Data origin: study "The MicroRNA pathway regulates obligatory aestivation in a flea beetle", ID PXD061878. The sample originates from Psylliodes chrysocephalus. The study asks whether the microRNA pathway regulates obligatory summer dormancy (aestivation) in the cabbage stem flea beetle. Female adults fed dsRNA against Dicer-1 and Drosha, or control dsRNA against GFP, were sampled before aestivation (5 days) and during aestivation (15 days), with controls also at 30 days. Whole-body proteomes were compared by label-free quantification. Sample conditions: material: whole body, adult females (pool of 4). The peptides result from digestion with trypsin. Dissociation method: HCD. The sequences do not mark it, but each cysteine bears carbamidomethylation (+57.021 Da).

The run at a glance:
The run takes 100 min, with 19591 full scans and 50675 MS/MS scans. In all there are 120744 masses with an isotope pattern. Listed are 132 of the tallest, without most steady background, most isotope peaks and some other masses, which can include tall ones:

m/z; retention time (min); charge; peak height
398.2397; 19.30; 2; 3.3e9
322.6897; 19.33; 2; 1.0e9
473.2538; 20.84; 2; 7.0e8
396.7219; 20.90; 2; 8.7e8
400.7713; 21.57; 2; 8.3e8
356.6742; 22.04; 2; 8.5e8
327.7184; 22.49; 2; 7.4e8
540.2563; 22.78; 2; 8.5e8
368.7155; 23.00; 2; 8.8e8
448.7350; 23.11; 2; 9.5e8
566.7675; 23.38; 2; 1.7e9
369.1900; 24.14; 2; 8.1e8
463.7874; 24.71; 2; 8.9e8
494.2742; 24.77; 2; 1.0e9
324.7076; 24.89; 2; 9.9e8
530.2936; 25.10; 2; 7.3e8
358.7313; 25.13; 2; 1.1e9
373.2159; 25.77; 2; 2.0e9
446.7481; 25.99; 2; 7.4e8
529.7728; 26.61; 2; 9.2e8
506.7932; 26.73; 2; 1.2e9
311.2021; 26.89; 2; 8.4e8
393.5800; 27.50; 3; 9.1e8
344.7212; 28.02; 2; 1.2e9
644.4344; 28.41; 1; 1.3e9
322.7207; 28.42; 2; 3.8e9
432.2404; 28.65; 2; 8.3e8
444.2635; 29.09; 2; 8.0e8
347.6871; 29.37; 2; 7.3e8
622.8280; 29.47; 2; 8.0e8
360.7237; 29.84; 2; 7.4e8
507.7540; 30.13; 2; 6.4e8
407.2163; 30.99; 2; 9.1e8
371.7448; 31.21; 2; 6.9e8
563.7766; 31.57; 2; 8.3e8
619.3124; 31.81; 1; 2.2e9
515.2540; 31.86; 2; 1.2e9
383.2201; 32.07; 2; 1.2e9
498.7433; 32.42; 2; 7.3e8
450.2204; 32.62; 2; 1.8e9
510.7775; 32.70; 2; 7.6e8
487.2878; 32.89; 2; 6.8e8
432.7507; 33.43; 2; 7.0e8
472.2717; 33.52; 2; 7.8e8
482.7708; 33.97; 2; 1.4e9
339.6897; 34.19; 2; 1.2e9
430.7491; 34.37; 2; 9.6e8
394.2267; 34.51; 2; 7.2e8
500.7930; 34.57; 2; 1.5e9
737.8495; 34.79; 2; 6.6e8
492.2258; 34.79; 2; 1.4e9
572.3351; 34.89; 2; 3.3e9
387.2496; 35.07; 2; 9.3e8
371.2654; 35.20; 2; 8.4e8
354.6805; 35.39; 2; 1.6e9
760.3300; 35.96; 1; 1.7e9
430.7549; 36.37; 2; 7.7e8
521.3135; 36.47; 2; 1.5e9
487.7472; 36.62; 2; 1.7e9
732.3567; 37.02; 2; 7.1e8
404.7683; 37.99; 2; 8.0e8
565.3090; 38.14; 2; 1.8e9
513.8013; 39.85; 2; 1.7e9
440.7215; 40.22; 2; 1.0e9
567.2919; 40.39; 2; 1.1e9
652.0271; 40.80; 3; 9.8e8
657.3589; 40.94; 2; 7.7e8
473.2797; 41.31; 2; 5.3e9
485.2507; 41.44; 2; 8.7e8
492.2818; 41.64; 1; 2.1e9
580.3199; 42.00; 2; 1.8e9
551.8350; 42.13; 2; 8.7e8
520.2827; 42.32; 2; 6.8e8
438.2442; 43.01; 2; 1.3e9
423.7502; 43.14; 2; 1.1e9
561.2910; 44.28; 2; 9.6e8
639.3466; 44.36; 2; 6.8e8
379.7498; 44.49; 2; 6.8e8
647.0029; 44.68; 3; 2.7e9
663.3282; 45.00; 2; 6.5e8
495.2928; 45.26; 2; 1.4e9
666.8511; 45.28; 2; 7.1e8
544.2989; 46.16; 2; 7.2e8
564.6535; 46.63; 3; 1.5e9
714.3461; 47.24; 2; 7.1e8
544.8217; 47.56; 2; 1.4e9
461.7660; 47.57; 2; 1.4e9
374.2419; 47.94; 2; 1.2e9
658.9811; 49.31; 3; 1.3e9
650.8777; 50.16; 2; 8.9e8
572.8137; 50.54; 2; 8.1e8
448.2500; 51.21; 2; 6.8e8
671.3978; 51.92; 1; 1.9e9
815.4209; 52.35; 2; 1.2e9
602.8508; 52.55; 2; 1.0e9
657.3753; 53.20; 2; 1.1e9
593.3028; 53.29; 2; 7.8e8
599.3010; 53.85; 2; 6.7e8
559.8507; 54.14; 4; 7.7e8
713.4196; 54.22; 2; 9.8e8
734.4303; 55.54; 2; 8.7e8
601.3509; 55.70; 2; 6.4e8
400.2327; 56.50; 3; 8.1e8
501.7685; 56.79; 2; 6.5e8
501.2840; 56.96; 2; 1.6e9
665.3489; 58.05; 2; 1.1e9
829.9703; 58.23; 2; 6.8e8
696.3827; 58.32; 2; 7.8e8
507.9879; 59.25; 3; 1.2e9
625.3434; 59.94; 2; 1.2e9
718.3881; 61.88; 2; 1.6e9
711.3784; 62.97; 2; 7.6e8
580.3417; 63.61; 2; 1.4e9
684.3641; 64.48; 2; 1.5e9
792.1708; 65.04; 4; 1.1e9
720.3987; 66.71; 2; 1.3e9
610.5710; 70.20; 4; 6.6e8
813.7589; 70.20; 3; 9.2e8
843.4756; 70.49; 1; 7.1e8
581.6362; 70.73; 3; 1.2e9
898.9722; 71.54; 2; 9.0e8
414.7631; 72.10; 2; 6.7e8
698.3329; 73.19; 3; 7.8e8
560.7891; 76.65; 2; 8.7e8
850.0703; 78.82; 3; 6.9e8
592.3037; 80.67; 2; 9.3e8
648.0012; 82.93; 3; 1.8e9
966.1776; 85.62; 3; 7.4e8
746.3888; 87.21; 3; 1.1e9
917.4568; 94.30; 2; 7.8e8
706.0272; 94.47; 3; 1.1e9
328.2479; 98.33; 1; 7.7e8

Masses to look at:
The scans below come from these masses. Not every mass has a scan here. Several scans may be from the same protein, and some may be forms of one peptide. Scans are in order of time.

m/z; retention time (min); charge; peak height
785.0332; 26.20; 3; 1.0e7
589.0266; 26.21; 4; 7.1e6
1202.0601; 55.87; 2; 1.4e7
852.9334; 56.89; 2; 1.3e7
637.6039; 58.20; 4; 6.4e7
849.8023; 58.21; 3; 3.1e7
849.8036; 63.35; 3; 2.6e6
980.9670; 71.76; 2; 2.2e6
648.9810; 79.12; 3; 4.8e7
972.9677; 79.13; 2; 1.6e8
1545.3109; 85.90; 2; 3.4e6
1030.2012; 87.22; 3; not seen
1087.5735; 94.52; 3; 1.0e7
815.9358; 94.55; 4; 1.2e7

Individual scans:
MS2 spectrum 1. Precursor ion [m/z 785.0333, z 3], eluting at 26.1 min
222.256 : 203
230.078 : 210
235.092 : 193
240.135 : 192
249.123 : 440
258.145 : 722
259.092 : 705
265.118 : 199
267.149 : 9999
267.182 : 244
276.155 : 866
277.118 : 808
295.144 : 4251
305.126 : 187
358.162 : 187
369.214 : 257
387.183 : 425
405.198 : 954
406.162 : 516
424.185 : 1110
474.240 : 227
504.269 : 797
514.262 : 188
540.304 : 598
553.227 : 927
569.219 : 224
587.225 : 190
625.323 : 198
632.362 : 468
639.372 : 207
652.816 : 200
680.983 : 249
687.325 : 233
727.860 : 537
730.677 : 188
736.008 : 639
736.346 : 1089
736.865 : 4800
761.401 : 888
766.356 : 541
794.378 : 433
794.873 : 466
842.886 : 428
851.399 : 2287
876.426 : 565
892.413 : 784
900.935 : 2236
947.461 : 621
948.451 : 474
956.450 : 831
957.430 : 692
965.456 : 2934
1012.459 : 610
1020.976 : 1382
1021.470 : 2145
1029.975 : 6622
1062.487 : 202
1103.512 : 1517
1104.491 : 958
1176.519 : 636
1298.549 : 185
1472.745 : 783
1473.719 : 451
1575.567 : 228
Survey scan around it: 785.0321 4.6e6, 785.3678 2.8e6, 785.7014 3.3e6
Best match: FFEEVNDPAKNDADEKVEEK [0.99]
Annotation: internal ND 230.078; internal FE-CO 249.123; y2-H2O 258.145; internal EE 259.092; a2 267.149; y2 276.155; internal FE 277.118; b2 295.144; internal EEV 358.162; y3-H2O 387.183; y3 405.198; internal FEE 406.162; b3 424.185; y8(2+) 474.240; y4 504.269; b4 553.227; y5 632.362; y11(2+) 652.816; y13-H2O(2+) 727.860; y19(3+) 736.008; y19(3+) M+1 736.346; y13(2+) 736.865; y6 761.401; y14(2+) 794.378; y14(2+) M+1 794.873; y15-NH3(2+) 842.886; y15(2+) 851.399; y7 876.426; y16-NH3(2+) 892.413; y16(2+) 900.935; y8 947.461; y17-H2O(2+) 956.450; y17(2+) 965.456; y18-H2O(2+) 1020.976; y18-NH3(2+) 1021.470; y18(2+) 1029.975; y9 1062.487; y19(2+) 1103.512

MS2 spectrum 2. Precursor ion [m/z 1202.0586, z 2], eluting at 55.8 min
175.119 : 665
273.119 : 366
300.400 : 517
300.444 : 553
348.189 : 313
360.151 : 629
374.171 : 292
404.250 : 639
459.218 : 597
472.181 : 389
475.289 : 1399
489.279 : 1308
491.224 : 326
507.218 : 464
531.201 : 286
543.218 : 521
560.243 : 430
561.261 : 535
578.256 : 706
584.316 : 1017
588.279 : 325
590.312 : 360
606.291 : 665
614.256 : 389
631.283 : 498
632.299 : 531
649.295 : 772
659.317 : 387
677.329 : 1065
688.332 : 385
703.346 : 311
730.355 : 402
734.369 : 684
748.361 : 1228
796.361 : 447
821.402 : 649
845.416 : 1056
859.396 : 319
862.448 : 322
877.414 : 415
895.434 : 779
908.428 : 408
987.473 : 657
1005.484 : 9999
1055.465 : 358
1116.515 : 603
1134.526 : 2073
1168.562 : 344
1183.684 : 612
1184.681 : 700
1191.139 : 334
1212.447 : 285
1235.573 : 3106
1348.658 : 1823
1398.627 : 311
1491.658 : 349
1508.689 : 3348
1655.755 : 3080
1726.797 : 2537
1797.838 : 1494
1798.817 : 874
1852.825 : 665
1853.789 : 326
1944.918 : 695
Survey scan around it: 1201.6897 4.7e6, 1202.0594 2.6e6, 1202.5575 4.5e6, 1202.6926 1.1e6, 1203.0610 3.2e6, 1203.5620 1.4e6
Best match: VSSGQFAAFCLTEPSSGSDAGSIK [0.99]
Annotation: internal SGQ 273.119; internal SSGQ 360.151; y4 404.250; b5 459.218; y5 475.289; internal PSSGSD 531.201; b6-H2O 588.279; y6 590.312; b6 606.291; b7-H2O 659.317; b7 677.329; b8-H2O 730.355; y8 734.369; b8 748.361; y9 821.402; b9-H2O 877.414; b9 895.434; y10 908.428; y11-H2O 987.473; y11 1005.484; b10 1055.465; y12-H2O 1116.515; y12 1134.526; b11 1168.562; y13 1235.573; y14 1348.658; b13 1398.627; y15-NH3 1491.658; y15 1508.689; y16 1655.755; b17 1726.797; y18 1797.838; y19 1944.918

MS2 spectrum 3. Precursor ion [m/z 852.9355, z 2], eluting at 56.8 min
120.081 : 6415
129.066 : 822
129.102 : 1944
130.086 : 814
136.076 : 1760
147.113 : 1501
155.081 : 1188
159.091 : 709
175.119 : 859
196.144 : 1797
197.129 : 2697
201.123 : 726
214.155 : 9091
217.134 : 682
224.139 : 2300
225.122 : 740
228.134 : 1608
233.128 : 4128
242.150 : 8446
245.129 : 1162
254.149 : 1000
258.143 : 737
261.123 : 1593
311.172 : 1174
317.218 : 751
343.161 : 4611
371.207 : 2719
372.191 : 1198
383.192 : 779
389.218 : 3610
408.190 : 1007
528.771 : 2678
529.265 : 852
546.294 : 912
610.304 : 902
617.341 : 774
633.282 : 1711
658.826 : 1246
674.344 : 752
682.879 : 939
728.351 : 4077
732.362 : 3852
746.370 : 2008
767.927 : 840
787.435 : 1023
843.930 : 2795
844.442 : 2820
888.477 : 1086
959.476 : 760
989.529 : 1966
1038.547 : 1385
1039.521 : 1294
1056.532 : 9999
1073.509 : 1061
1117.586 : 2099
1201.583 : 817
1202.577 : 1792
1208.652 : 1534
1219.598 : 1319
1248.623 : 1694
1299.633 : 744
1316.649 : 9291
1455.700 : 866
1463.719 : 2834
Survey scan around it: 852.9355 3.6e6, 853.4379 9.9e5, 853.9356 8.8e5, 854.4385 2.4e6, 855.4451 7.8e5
Best match: QIFPYPNVLNDEQK [0.99]
Annotation: immonium F 120.081; y1-H2O 129.102; y1-NH3 130.086; immonium Y 136.076; y1 147.113; a2 214.155; internal FP-CO 217.134; b2-H2O 224.139; b2-NH3 225.122; internal LN 228.134; internal PY-CO 233.128; b2 242.150; internal FP 245.129; y2-NH3 258.143; internal PY 261.123; internal PNV 311.172; internal LND 343.161; b3-H2O 371.207; b3-NH3 372.191; b3 389.218; internal FPY 408.190; y9(2+) 528.771; y10(2+) 610.304; y5 633.282; y11(2+) 658.826; y6-H2O 728.351; y12(2+) 732.362; y6 746.370; precursor-H2O(2+) 843.930; y8 959.476; y9 1056.532; y10-H2O 1201.583; y10-NH3 1202.577; y10 1219.598; y11-NH3 1299.633; y11 1316.649; y12 1463.719

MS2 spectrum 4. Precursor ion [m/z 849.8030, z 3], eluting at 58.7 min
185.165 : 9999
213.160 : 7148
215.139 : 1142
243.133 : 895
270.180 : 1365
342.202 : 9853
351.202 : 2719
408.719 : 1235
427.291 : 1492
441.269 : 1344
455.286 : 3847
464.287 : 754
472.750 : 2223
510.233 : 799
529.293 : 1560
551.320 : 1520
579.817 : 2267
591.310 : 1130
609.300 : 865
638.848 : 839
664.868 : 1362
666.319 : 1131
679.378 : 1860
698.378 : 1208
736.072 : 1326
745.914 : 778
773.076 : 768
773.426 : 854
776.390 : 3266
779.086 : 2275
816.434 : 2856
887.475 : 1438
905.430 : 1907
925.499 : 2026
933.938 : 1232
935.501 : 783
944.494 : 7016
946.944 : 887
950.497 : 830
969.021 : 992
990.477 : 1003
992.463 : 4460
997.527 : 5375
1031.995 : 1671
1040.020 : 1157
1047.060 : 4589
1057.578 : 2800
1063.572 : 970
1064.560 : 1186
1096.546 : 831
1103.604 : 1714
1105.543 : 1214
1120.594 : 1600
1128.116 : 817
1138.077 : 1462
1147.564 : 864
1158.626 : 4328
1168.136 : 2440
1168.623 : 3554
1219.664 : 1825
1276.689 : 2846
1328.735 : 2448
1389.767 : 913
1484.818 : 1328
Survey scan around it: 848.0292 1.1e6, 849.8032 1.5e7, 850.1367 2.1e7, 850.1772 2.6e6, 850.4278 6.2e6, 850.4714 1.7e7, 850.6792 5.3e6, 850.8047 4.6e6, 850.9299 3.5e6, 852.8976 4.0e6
Best match: LVEIVGSHDLGVGITLGAHQSIGFK [0.99]
Annotation: a2 185.165; b2 213.160; internal IT 215.139; internal EI 243.133; internal IVG 270.180; b3 342.202; y3 351.202; y7(2+) 408.719; a4 427.291; internal VEIV 441.269; b4 455.286; y4 464.287; y9(2+) 472.750; y10(2+) 529.293; y5 551.320; y11(2+) 579.817; b13(2+) 638.848; y13(2+) 664.868; y6 679.378; y22(3+) 736.072; b15(2+) 745.914; y23(3+) 779.086; y7 816.434; y8 887.475; y18(2+) 925.499; y9 944.494; b9 950.497; y19(2+) 969.021; y20(2+) 997.527; y21(2+) 1047.060; y10 1057.578; b10 1063.572; y22(2+) 1103.604; b11 1120.594; y11 1158.626; b12 1219.664; b13 1276.689; y13 1328.735; b14 1389.767; y15 1484.818

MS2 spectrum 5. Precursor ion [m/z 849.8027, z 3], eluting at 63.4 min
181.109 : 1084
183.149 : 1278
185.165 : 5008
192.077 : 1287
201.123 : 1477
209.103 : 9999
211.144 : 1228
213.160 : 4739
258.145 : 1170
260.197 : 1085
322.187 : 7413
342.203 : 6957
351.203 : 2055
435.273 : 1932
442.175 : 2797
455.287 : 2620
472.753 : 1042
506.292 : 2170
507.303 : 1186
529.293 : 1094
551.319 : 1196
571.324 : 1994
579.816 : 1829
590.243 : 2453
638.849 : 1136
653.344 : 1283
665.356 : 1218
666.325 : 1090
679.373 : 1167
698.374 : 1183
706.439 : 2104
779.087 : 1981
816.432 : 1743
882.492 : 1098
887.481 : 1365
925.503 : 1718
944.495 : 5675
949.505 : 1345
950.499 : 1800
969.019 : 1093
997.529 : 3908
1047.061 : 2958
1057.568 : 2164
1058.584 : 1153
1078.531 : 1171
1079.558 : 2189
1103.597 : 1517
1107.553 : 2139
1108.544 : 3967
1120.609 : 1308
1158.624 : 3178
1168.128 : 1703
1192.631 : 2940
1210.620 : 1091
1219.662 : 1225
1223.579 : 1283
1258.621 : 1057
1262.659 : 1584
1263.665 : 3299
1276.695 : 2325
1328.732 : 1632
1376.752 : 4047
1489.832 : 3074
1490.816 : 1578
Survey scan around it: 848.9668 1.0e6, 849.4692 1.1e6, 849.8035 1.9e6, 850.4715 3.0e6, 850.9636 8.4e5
Same precursor as scan 4, but 5 min later. The peaks in common include scan 4's y11(2+), y13, y18(2+), y19(2+), y20(2+), y21(2+), y22(2+) and y23(3+).
Best match: LVEIVGSHDLGVGITLGAHQSIGFK [0.99]
Annotation: internal AH-CO 181.109; a2 185.165; internal SI 201.123; internal AH 209.103; b2 213.160; internal SIG 258.145; b3 342.203; y3 351.203; b4 455.287; y9(2+) 472.753; y10(2+) 529.293; y5 551.319; y11(2+) 579.816; b13(2+) 638.849; y6 679.373; y23(3+) 779.087; y7 816.432; y8 887.481; y18(2+) 925.503; y9 944.495; b9 950.499; y19(2+) 969.019; y20(2+) 997.529; y21(2+) 1047.061; y10 1057.568; y22(2+) 1103.597; b11 1120.609; y11 1158.624; y23(2+) 1168.128; b24-NH3(2+) 1192.631; b12 1219.662; b13 1276.695; y13 1328.732; b15 1490.816

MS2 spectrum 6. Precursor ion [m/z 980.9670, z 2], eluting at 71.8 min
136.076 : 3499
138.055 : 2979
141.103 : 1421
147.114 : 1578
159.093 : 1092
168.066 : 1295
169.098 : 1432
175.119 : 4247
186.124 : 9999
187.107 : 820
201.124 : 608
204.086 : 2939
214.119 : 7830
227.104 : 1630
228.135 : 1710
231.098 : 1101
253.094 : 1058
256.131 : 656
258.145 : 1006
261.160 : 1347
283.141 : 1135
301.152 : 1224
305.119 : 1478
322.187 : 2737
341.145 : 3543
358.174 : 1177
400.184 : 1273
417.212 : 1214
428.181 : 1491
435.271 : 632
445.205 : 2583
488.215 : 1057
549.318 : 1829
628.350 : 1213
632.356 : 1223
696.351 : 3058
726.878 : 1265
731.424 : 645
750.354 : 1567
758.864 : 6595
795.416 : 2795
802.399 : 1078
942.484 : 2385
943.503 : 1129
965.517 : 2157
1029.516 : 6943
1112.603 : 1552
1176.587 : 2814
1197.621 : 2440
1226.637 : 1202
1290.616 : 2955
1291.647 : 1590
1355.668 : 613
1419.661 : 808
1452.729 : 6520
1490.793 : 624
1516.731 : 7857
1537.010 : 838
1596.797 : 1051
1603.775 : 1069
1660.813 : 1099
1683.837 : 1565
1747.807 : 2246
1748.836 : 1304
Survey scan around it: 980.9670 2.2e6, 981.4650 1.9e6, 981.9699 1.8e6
Best match: NVSGSPENFSFVM[+15.9949]NIFR [0.99]
Annotation: internal VS-H2O 169.098; y1 175.119; a2 186.124; internal VS 187.107; b2 214.119; internal PE 227.104; internal NI 228.135; internal IF 261.160; b3-H2O 283.141; b3 301.152; y2 322.187; b4-NH3 341.145; b4 358.174; a5 417.212; b5-NH3 428.181; y3 435.271; b5 445.205; internal PENF 488.215; y4 549.318; y5 696.351; y6-CH4SO 731.424; y12-NH3(2+) 750.354; y12(2+) 758.864; y6 795.416; y7 942.484; y8-CH4SO 965.517; y8 1029.516; y9 1176.587; y10-CH4SO 1226.637; y10 1290.616; y11-CH4SO 1355.668; y11 1419.661; y12-CH4SO 1452.729; y12 1516.731; y13 1603.775; y15 1747.807

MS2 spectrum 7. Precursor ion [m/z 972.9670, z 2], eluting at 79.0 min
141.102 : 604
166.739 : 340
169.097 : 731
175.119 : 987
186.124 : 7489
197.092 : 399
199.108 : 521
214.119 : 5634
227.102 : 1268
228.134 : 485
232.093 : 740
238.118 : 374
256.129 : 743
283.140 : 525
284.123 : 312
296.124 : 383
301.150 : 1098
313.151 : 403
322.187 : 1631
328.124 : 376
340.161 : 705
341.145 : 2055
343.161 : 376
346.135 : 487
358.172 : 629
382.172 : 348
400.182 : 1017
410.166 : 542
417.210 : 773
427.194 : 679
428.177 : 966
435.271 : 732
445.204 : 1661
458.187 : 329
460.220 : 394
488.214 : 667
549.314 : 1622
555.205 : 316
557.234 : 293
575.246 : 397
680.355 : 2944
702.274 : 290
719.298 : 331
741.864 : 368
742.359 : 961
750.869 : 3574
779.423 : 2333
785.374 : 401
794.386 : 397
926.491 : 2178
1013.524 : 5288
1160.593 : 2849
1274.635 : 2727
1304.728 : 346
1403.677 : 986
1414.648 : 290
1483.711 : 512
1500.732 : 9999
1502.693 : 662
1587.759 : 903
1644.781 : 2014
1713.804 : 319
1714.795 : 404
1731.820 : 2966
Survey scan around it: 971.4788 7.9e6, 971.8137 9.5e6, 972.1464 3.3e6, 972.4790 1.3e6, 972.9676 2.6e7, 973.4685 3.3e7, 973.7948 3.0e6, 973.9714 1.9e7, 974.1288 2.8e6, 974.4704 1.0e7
Compared with scan 6, this peptide measures about 16.00 Da lighter. Shared peaks include scan 6's b2, b3, b4, b5, y1, y2, y3 and y4. Moved by the same mass: scan 6's y5 to 680.355, y6 to 779.423, y7 to 926.491, y8 to 1013.524, y9 to 1160.593.
Best match: NVSGSPENFSFVMNIFR [0.99]
Annotation: y1 175.119; a2 186.124; b2-NH3 197.092; internal PE-CO 199.108; b2 214.119; internal PE 227.102; internal NI 228.134; internal SGS 232.093; b3-H2O 283.140; b3-NH3 284.123; b3 301.150; y2 322.187; b4-H2O 340.161; b4-NH3 341.145; b4 358.172; a5 417.210; b5-H2O 427.194; b5-NH3 428.177; y3 435.271; b5 445.204; internal PENF 488.214; y4 549.314; internal PENFS 575.246; y5 680.355; y12-H2O(2+) 741.864; y12-NH3(2+) 742.359; y12(2+) 750.869; y6 779.423; y13-H2O(2+) 785.374; y13(2+) 794.386; y7 926.491; y8 1013.524; y9 1160.593; y10 1274.635; y11 1403.677; y12-NH3 1483.711; y12 1500.732; y13 1587.759; y14 1644.781; y15-H2O 1713.804; y15-NH3 1714.795; y15 1731.820

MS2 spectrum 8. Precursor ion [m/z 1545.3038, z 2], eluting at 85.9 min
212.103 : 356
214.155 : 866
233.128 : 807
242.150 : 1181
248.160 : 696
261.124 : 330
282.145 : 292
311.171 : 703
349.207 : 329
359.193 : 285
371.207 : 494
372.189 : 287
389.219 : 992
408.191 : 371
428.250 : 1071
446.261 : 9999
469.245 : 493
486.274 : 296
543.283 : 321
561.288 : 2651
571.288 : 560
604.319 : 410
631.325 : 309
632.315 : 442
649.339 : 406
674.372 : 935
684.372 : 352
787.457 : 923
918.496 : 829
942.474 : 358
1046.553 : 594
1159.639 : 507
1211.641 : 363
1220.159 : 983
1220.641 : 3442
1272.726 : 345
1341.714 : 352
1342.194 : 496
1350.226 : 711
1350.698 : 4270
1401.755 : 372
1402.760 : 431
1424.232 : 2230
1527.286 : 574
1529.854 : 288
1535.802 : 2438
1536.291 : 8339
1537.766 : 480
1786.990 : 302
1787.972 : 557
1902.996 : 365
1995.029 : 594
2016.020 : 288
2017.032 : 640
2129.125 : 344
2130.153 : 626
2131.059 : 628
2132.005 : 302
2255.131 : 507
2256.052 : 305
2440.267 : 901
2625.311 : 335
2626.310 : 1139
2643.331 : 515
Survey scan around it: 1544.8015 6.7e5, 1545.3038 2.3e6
Best match: QIFPYPN[+0.9840]VLNDEQKELLQMLIDPTTK at M+1 [0.45]; QIFPYPNVLNDEQ[+0.9840]KELLQMLIDPTTK at M+1 [0.30]; QIFPYPNVLN[+0.9840]DEQKELLQMLIDPTTK at M+1 [0.10]
Annotation under the best match: a2 214.155; internal PY-CO 233.128; b2 242.150; y2 248.160; internal PY 261.124; y3 349.207; b3-H2O 371.207; b3-NH3 372.189; b3 389.219; internal FPY 408.191; y4-H2O 428.250; y4 446.261; b4-NH3 469.245; b4 486.274; y5-H2O 543.283; y5 561.288; b5-H2O 631.325; b5-NH3 632.315; b5 649.339; y6 674.372; y7 787.457; y8 918.496; b8-H2O 942.474; y9 1046.553; y10 1159.639; y21-H2O(2+) 1211.641; y21(2+) 1220.641; y11 1272.726; y23-NH3(2+) 1342.194; y23(2+) 1350.698; y12 1401.755; y12 M+1 1402.760; y24(2+) 1424.232; y13 1529.854; precursor-H2O(2+) 1535.802; precursor-NH3(2+) 1536.291; y17 2016.020; y17 M+1 2017.032; y18 2129.125; y21 2440.267; b22-H2O 2625.311; b22-NH3 2626.310; b22 2643.331

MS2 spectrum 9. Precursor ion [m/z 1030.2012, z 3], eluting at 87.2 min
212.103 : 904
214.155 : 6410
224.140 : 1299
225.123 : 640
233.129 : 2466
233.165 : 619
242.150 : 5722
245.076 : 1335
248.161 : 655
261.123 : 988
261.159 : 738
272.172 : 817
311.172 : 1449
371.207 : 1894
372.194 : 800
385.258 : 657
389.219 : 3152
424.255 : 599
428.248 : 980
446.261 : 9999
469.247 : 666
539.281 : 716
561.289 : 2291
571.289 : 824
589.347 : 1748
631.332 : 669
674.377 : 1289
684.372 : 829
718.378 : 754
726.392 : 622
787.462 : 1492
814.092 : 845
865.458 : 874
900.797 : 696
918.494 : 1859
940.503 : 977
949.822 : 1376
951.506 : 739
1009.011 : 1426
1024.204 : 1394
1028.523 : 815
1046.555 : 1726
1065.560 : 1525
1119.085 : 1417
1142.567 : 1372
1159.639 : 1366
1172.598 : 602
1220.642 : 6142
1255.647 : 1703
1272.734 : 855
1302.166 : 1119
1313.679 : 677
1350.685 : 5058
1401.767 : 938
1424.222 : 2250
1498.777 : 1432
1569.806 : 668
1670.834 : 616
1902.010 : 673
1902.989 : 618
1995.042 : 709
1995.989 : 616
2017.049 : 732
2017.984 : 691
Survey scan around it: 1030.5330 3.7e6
Relative to scan 3, this peptide measures about 1383.73 Da heavier. The peaks in common include scan 3's b2 and b3. Shifted by that mass, divided by the ion's charge: that scan's y5 to 2017.049 (y17 here), y9(2+) to 1220.642 (y21(2+) here), y10(2+) to 1302.166 (y22(2+) here), y11(2+) to 1350.685 (y23(2+) here), y12(2+) to 1424.222 (y24(2+) here).
Best match: QIFPYPNVLN[+0.9840]DEQKELLQMLIDPTTK [0.85]; QIFPYPNVLNDEQ[+0.9840]KELLQMLIDPTTK [0.10]
Annotation under the best match: internal PN 212.103; a2 214.155; b2-H2O 224.140; b2-NH3 225.123; internal PY-CO 233.129; internal IF-CO 233.165; b2 242.150; internal DE 245.076; y2 248.161; internal PY 261.123; internal IF 261.159; internal PNV 311.172; b3-H2O 371.207; b3-NH3 372.194; b3 389.219; internal PNVL 424.255; y4-H2O 428.248; y4 446.261; b4-NH3 469.247; internal PNVLN[+0.9840] 539.281; y5 561.289; internal PYPNV 571.289; b5-H2O 631.332; y6 674.377; internal PYPNVL 684.372; y7 787.462; y23(3+) 900.797; y8 918.494; y24(3+) 949.822; y16(2+) 951.506; y17(2+) 1009.011; precursor-H2O(3+) 1024.204; y9 1046.555; y18(2+) 1065.560; b19-H2O(2+) 1142.567; y10 1159.639; y21(2+) 1220.642; b21-H2O(2+) 1255.647; y11 1272.734; y22(2+) 1302.166; b22-NH3(2+) 1313.679; y23(2+) 1350.685; y12 1401.767; y24(2+) 1424.222; b14-NH3 1670.834; y16 1902.010; y17 2017.049

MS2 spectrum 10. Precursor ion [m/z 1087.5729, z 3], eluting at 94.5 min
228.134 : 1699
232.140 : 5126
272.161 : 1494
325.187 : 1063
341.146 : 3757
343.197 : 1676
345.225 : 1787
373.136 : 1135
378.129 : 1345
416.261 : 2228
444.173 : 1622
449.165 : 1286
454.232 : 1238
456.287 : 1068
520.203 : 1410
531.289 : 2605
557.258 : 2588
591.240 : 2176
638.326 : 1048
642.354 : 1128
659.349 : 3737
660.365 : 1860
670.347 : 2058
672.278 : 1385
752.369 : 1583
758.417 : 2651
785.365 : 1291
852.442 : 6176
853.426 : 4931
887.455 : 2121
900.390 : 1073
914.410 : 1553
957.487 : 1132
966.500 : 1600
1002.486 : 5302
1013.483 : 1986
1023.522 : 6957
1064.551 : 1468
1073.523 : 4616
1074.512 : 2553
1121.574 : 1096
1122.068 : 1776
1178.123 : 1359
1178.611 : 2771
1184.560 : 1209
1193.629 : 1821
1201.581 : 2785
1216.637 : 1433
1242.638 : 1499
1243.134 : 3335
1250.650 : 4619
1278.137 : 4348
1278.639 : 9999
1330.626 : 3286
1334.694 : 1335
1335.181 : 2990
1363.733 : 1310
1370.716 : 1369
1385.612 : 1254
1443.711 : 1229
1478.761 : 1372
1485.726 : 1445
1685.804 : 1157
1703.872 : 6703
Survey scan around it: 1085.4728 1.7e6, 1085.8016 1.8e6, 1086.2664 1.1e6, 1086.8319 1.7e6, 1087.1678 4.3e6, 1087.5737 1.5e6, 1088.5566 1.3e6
Best match: SLAALWDLGAFALQVPQDLGGLGLTNTQYAR at M+1 [0.85]; SLAALWDLGAFALQ[+0.9840]VPQDLGGLGLTNTQYAR [0.10]
Annotation under the best match: internal LGG 228.134; b3 272.161; b4-H2O 325.187; internal PQD 341.146; b4 343.197; internal PQDL 454.232; b5 456.287; y5 638.326; y6 752.369; y16(2+) 852.442; y18-NH3(2+) 957.487; y8 966.500; y9 1023.522; y11 1193.629; b12 1216.637; y12 1250.650; y13 1363.733; y14 1478.761; y16 1703.872

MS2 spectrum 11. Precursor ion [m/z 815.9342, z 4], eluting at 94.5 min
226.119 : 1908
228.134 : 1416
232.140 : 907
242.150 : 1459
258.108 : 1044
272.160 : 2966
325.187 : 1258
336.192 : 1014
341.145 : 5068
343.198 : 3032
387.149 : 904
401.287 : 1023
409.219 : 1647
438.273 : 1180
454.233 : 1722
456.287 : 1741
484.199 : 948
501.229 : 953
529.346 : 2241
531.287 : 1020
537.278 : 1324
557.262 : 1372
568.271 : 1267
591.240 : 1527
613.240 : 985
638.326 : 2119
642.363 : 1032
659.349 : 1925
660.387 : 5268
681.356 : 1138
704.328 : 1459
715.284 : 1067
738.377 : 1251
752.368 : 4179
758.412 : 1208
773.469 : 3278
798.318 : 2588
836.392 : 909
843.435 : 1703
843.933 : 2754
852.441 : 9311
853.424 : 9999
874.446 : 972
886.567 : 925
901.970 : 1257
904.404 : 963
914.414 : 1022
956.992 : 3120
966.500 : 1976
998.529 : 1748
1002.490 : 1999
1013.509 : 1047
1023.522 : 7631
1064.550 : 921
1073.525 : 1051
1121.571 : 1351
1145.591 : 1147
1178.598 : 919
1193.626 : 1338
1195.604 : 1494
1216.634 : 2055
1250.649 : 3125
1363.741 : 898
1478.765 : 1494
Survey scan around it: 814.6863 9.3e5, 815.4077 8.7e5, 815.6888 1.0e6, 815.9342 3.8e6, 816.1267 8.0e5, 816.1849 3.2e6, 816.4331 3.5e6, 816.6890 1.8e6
Best match: SLAALWDLGAFALQVPQDLGGLGLTNTQYAR at M+1 [0.98]
Annotation: internal PQ 226.119; internal QV 228.134; internal LQ 242.150; b3 272.160; b4-H2O 325.187; internal PQD 341.145; b4 343.198; y3 409.219; b5-H2O 438.273; internal PQDL 454.233; b5 456.287; y4 537.278; internal PQDLGG 568.271; y5 638.326; b6 642.363; y6 752.368; y7-NH3 836.392; y16-H2O(2+) 843.435; y16-NH3(2+) 843.933; y16(2+) 852.441; y7 853.424; y17(2+) 901.970; y18-H2O(2+) 956.992; y8 966.500; b10 998.529; y9 1023.522; b11 1145.591; y11 1193.626; b12 1216.634; y12 1250.649; y13 1363.741; y14 1478.765

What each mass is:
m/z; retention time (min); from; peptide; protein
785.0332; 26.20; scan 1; FFEEVNDPAKNDADEKVEEK; Very long-chain specific acyl-CoA dehydrogenase, mitochondrial (A0A9P0CMP5)
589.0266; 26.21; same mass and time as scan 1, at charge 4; FFEEVNDPAKNDADEKVEEK; Very long-chain specific acyl-CoA dehydrogenase, mitochondrial (A0A9P0CMP5)
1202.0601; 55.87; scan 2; VSSGQFAAFCLTEPSSGSDAGSIK; Very long-chain specific acyl-CoA dehydrogenase, mitochondrial (A0A9P0CMP5)
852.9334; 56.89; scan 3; QIFPYPNVLNDEQK; Very long-chain specific acyl-CoA dehydrogenase, mitochondrial (A0A9P0CMP5)
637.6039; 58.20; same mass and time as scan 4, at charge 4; LVEIVGSHDLGVGITLGAHQSIGFK; Very long-chain specific acyl-CoA dehydrogenase, mitochondrial (A0A9P0CMP5)
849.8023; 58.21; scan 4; LVEIVGSHDLGVGITLGAHQSIGFK; Very long-chain specific acyl-CoA dehydrogenase, mitochondrial (A0A9P0CMP5)
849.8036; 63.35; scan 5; LVEIVGSHDLGVGITLGAHQSIGFK; Very long-chain specific acyl-CoA dehydrogenase, mitochondrial (A0A9P0CMP5)
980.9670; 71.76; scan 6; NVSGSPENFSFVM[+15.9949]NIFR; Very long-chain specific acyl-CoA dehydrogenase, mitochondrial (A0A9P0CMP5)
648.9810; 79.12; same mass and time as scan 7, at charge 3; NVSGSPENFSFVMNIFR; Very long-chain specific acyl-CoA dehydrogenase, mitochondrial (A0A9P0CMP5)
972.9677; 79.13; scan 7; NVSGSPENFSFVMNIFR; Very long-chain specific acyl-CoA dehydrogenase, mitochondrial (A0A9P0CMP5)
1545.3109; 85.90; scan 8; QIFPYPN[+0.9840]VLNDEQKELLQMLIDPTTK at M+1 (uncertain); Very long-chain specific acyl-CoA dehydrogenase, mitochondrial (A0A9P0CMP5)
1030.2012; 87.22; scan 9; QIFPYPNVLN[+0.9840]DEQKELLQMLIDPTTK (site uncertain); Very long-chain specific acyl-CoA dehydrogenase, mitochondrial (A0A9P0CMP5)
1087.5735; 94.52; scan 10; SLAALWDLGAFALQVPQDLGGLGLTNTQYAR at M+1; Very long-chain specific acyl-CoA dehydrogenase, mitochondrial (A0A9P0CMP5)
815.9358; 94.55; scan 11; SLAALWDLGAFALQVPQDLGGLGLTNTQYAR at M+1; Very long-chain specific acyl-CoA dehydrogenase, mitochondrial (A0A9P0CMP5)

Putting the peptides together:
- Scans 1, 2, 3, 4, 5, 6, 7, 8, 9, 10 and 11: 7 peptides of Very long-chain specific acyl-CoA dehydrogenase, mitochondrial (PSYICH_LOCUS4411, A0A9P0CMP5). These scans cover residues 40-56, 63-164 and 182-205 of its 630 residues.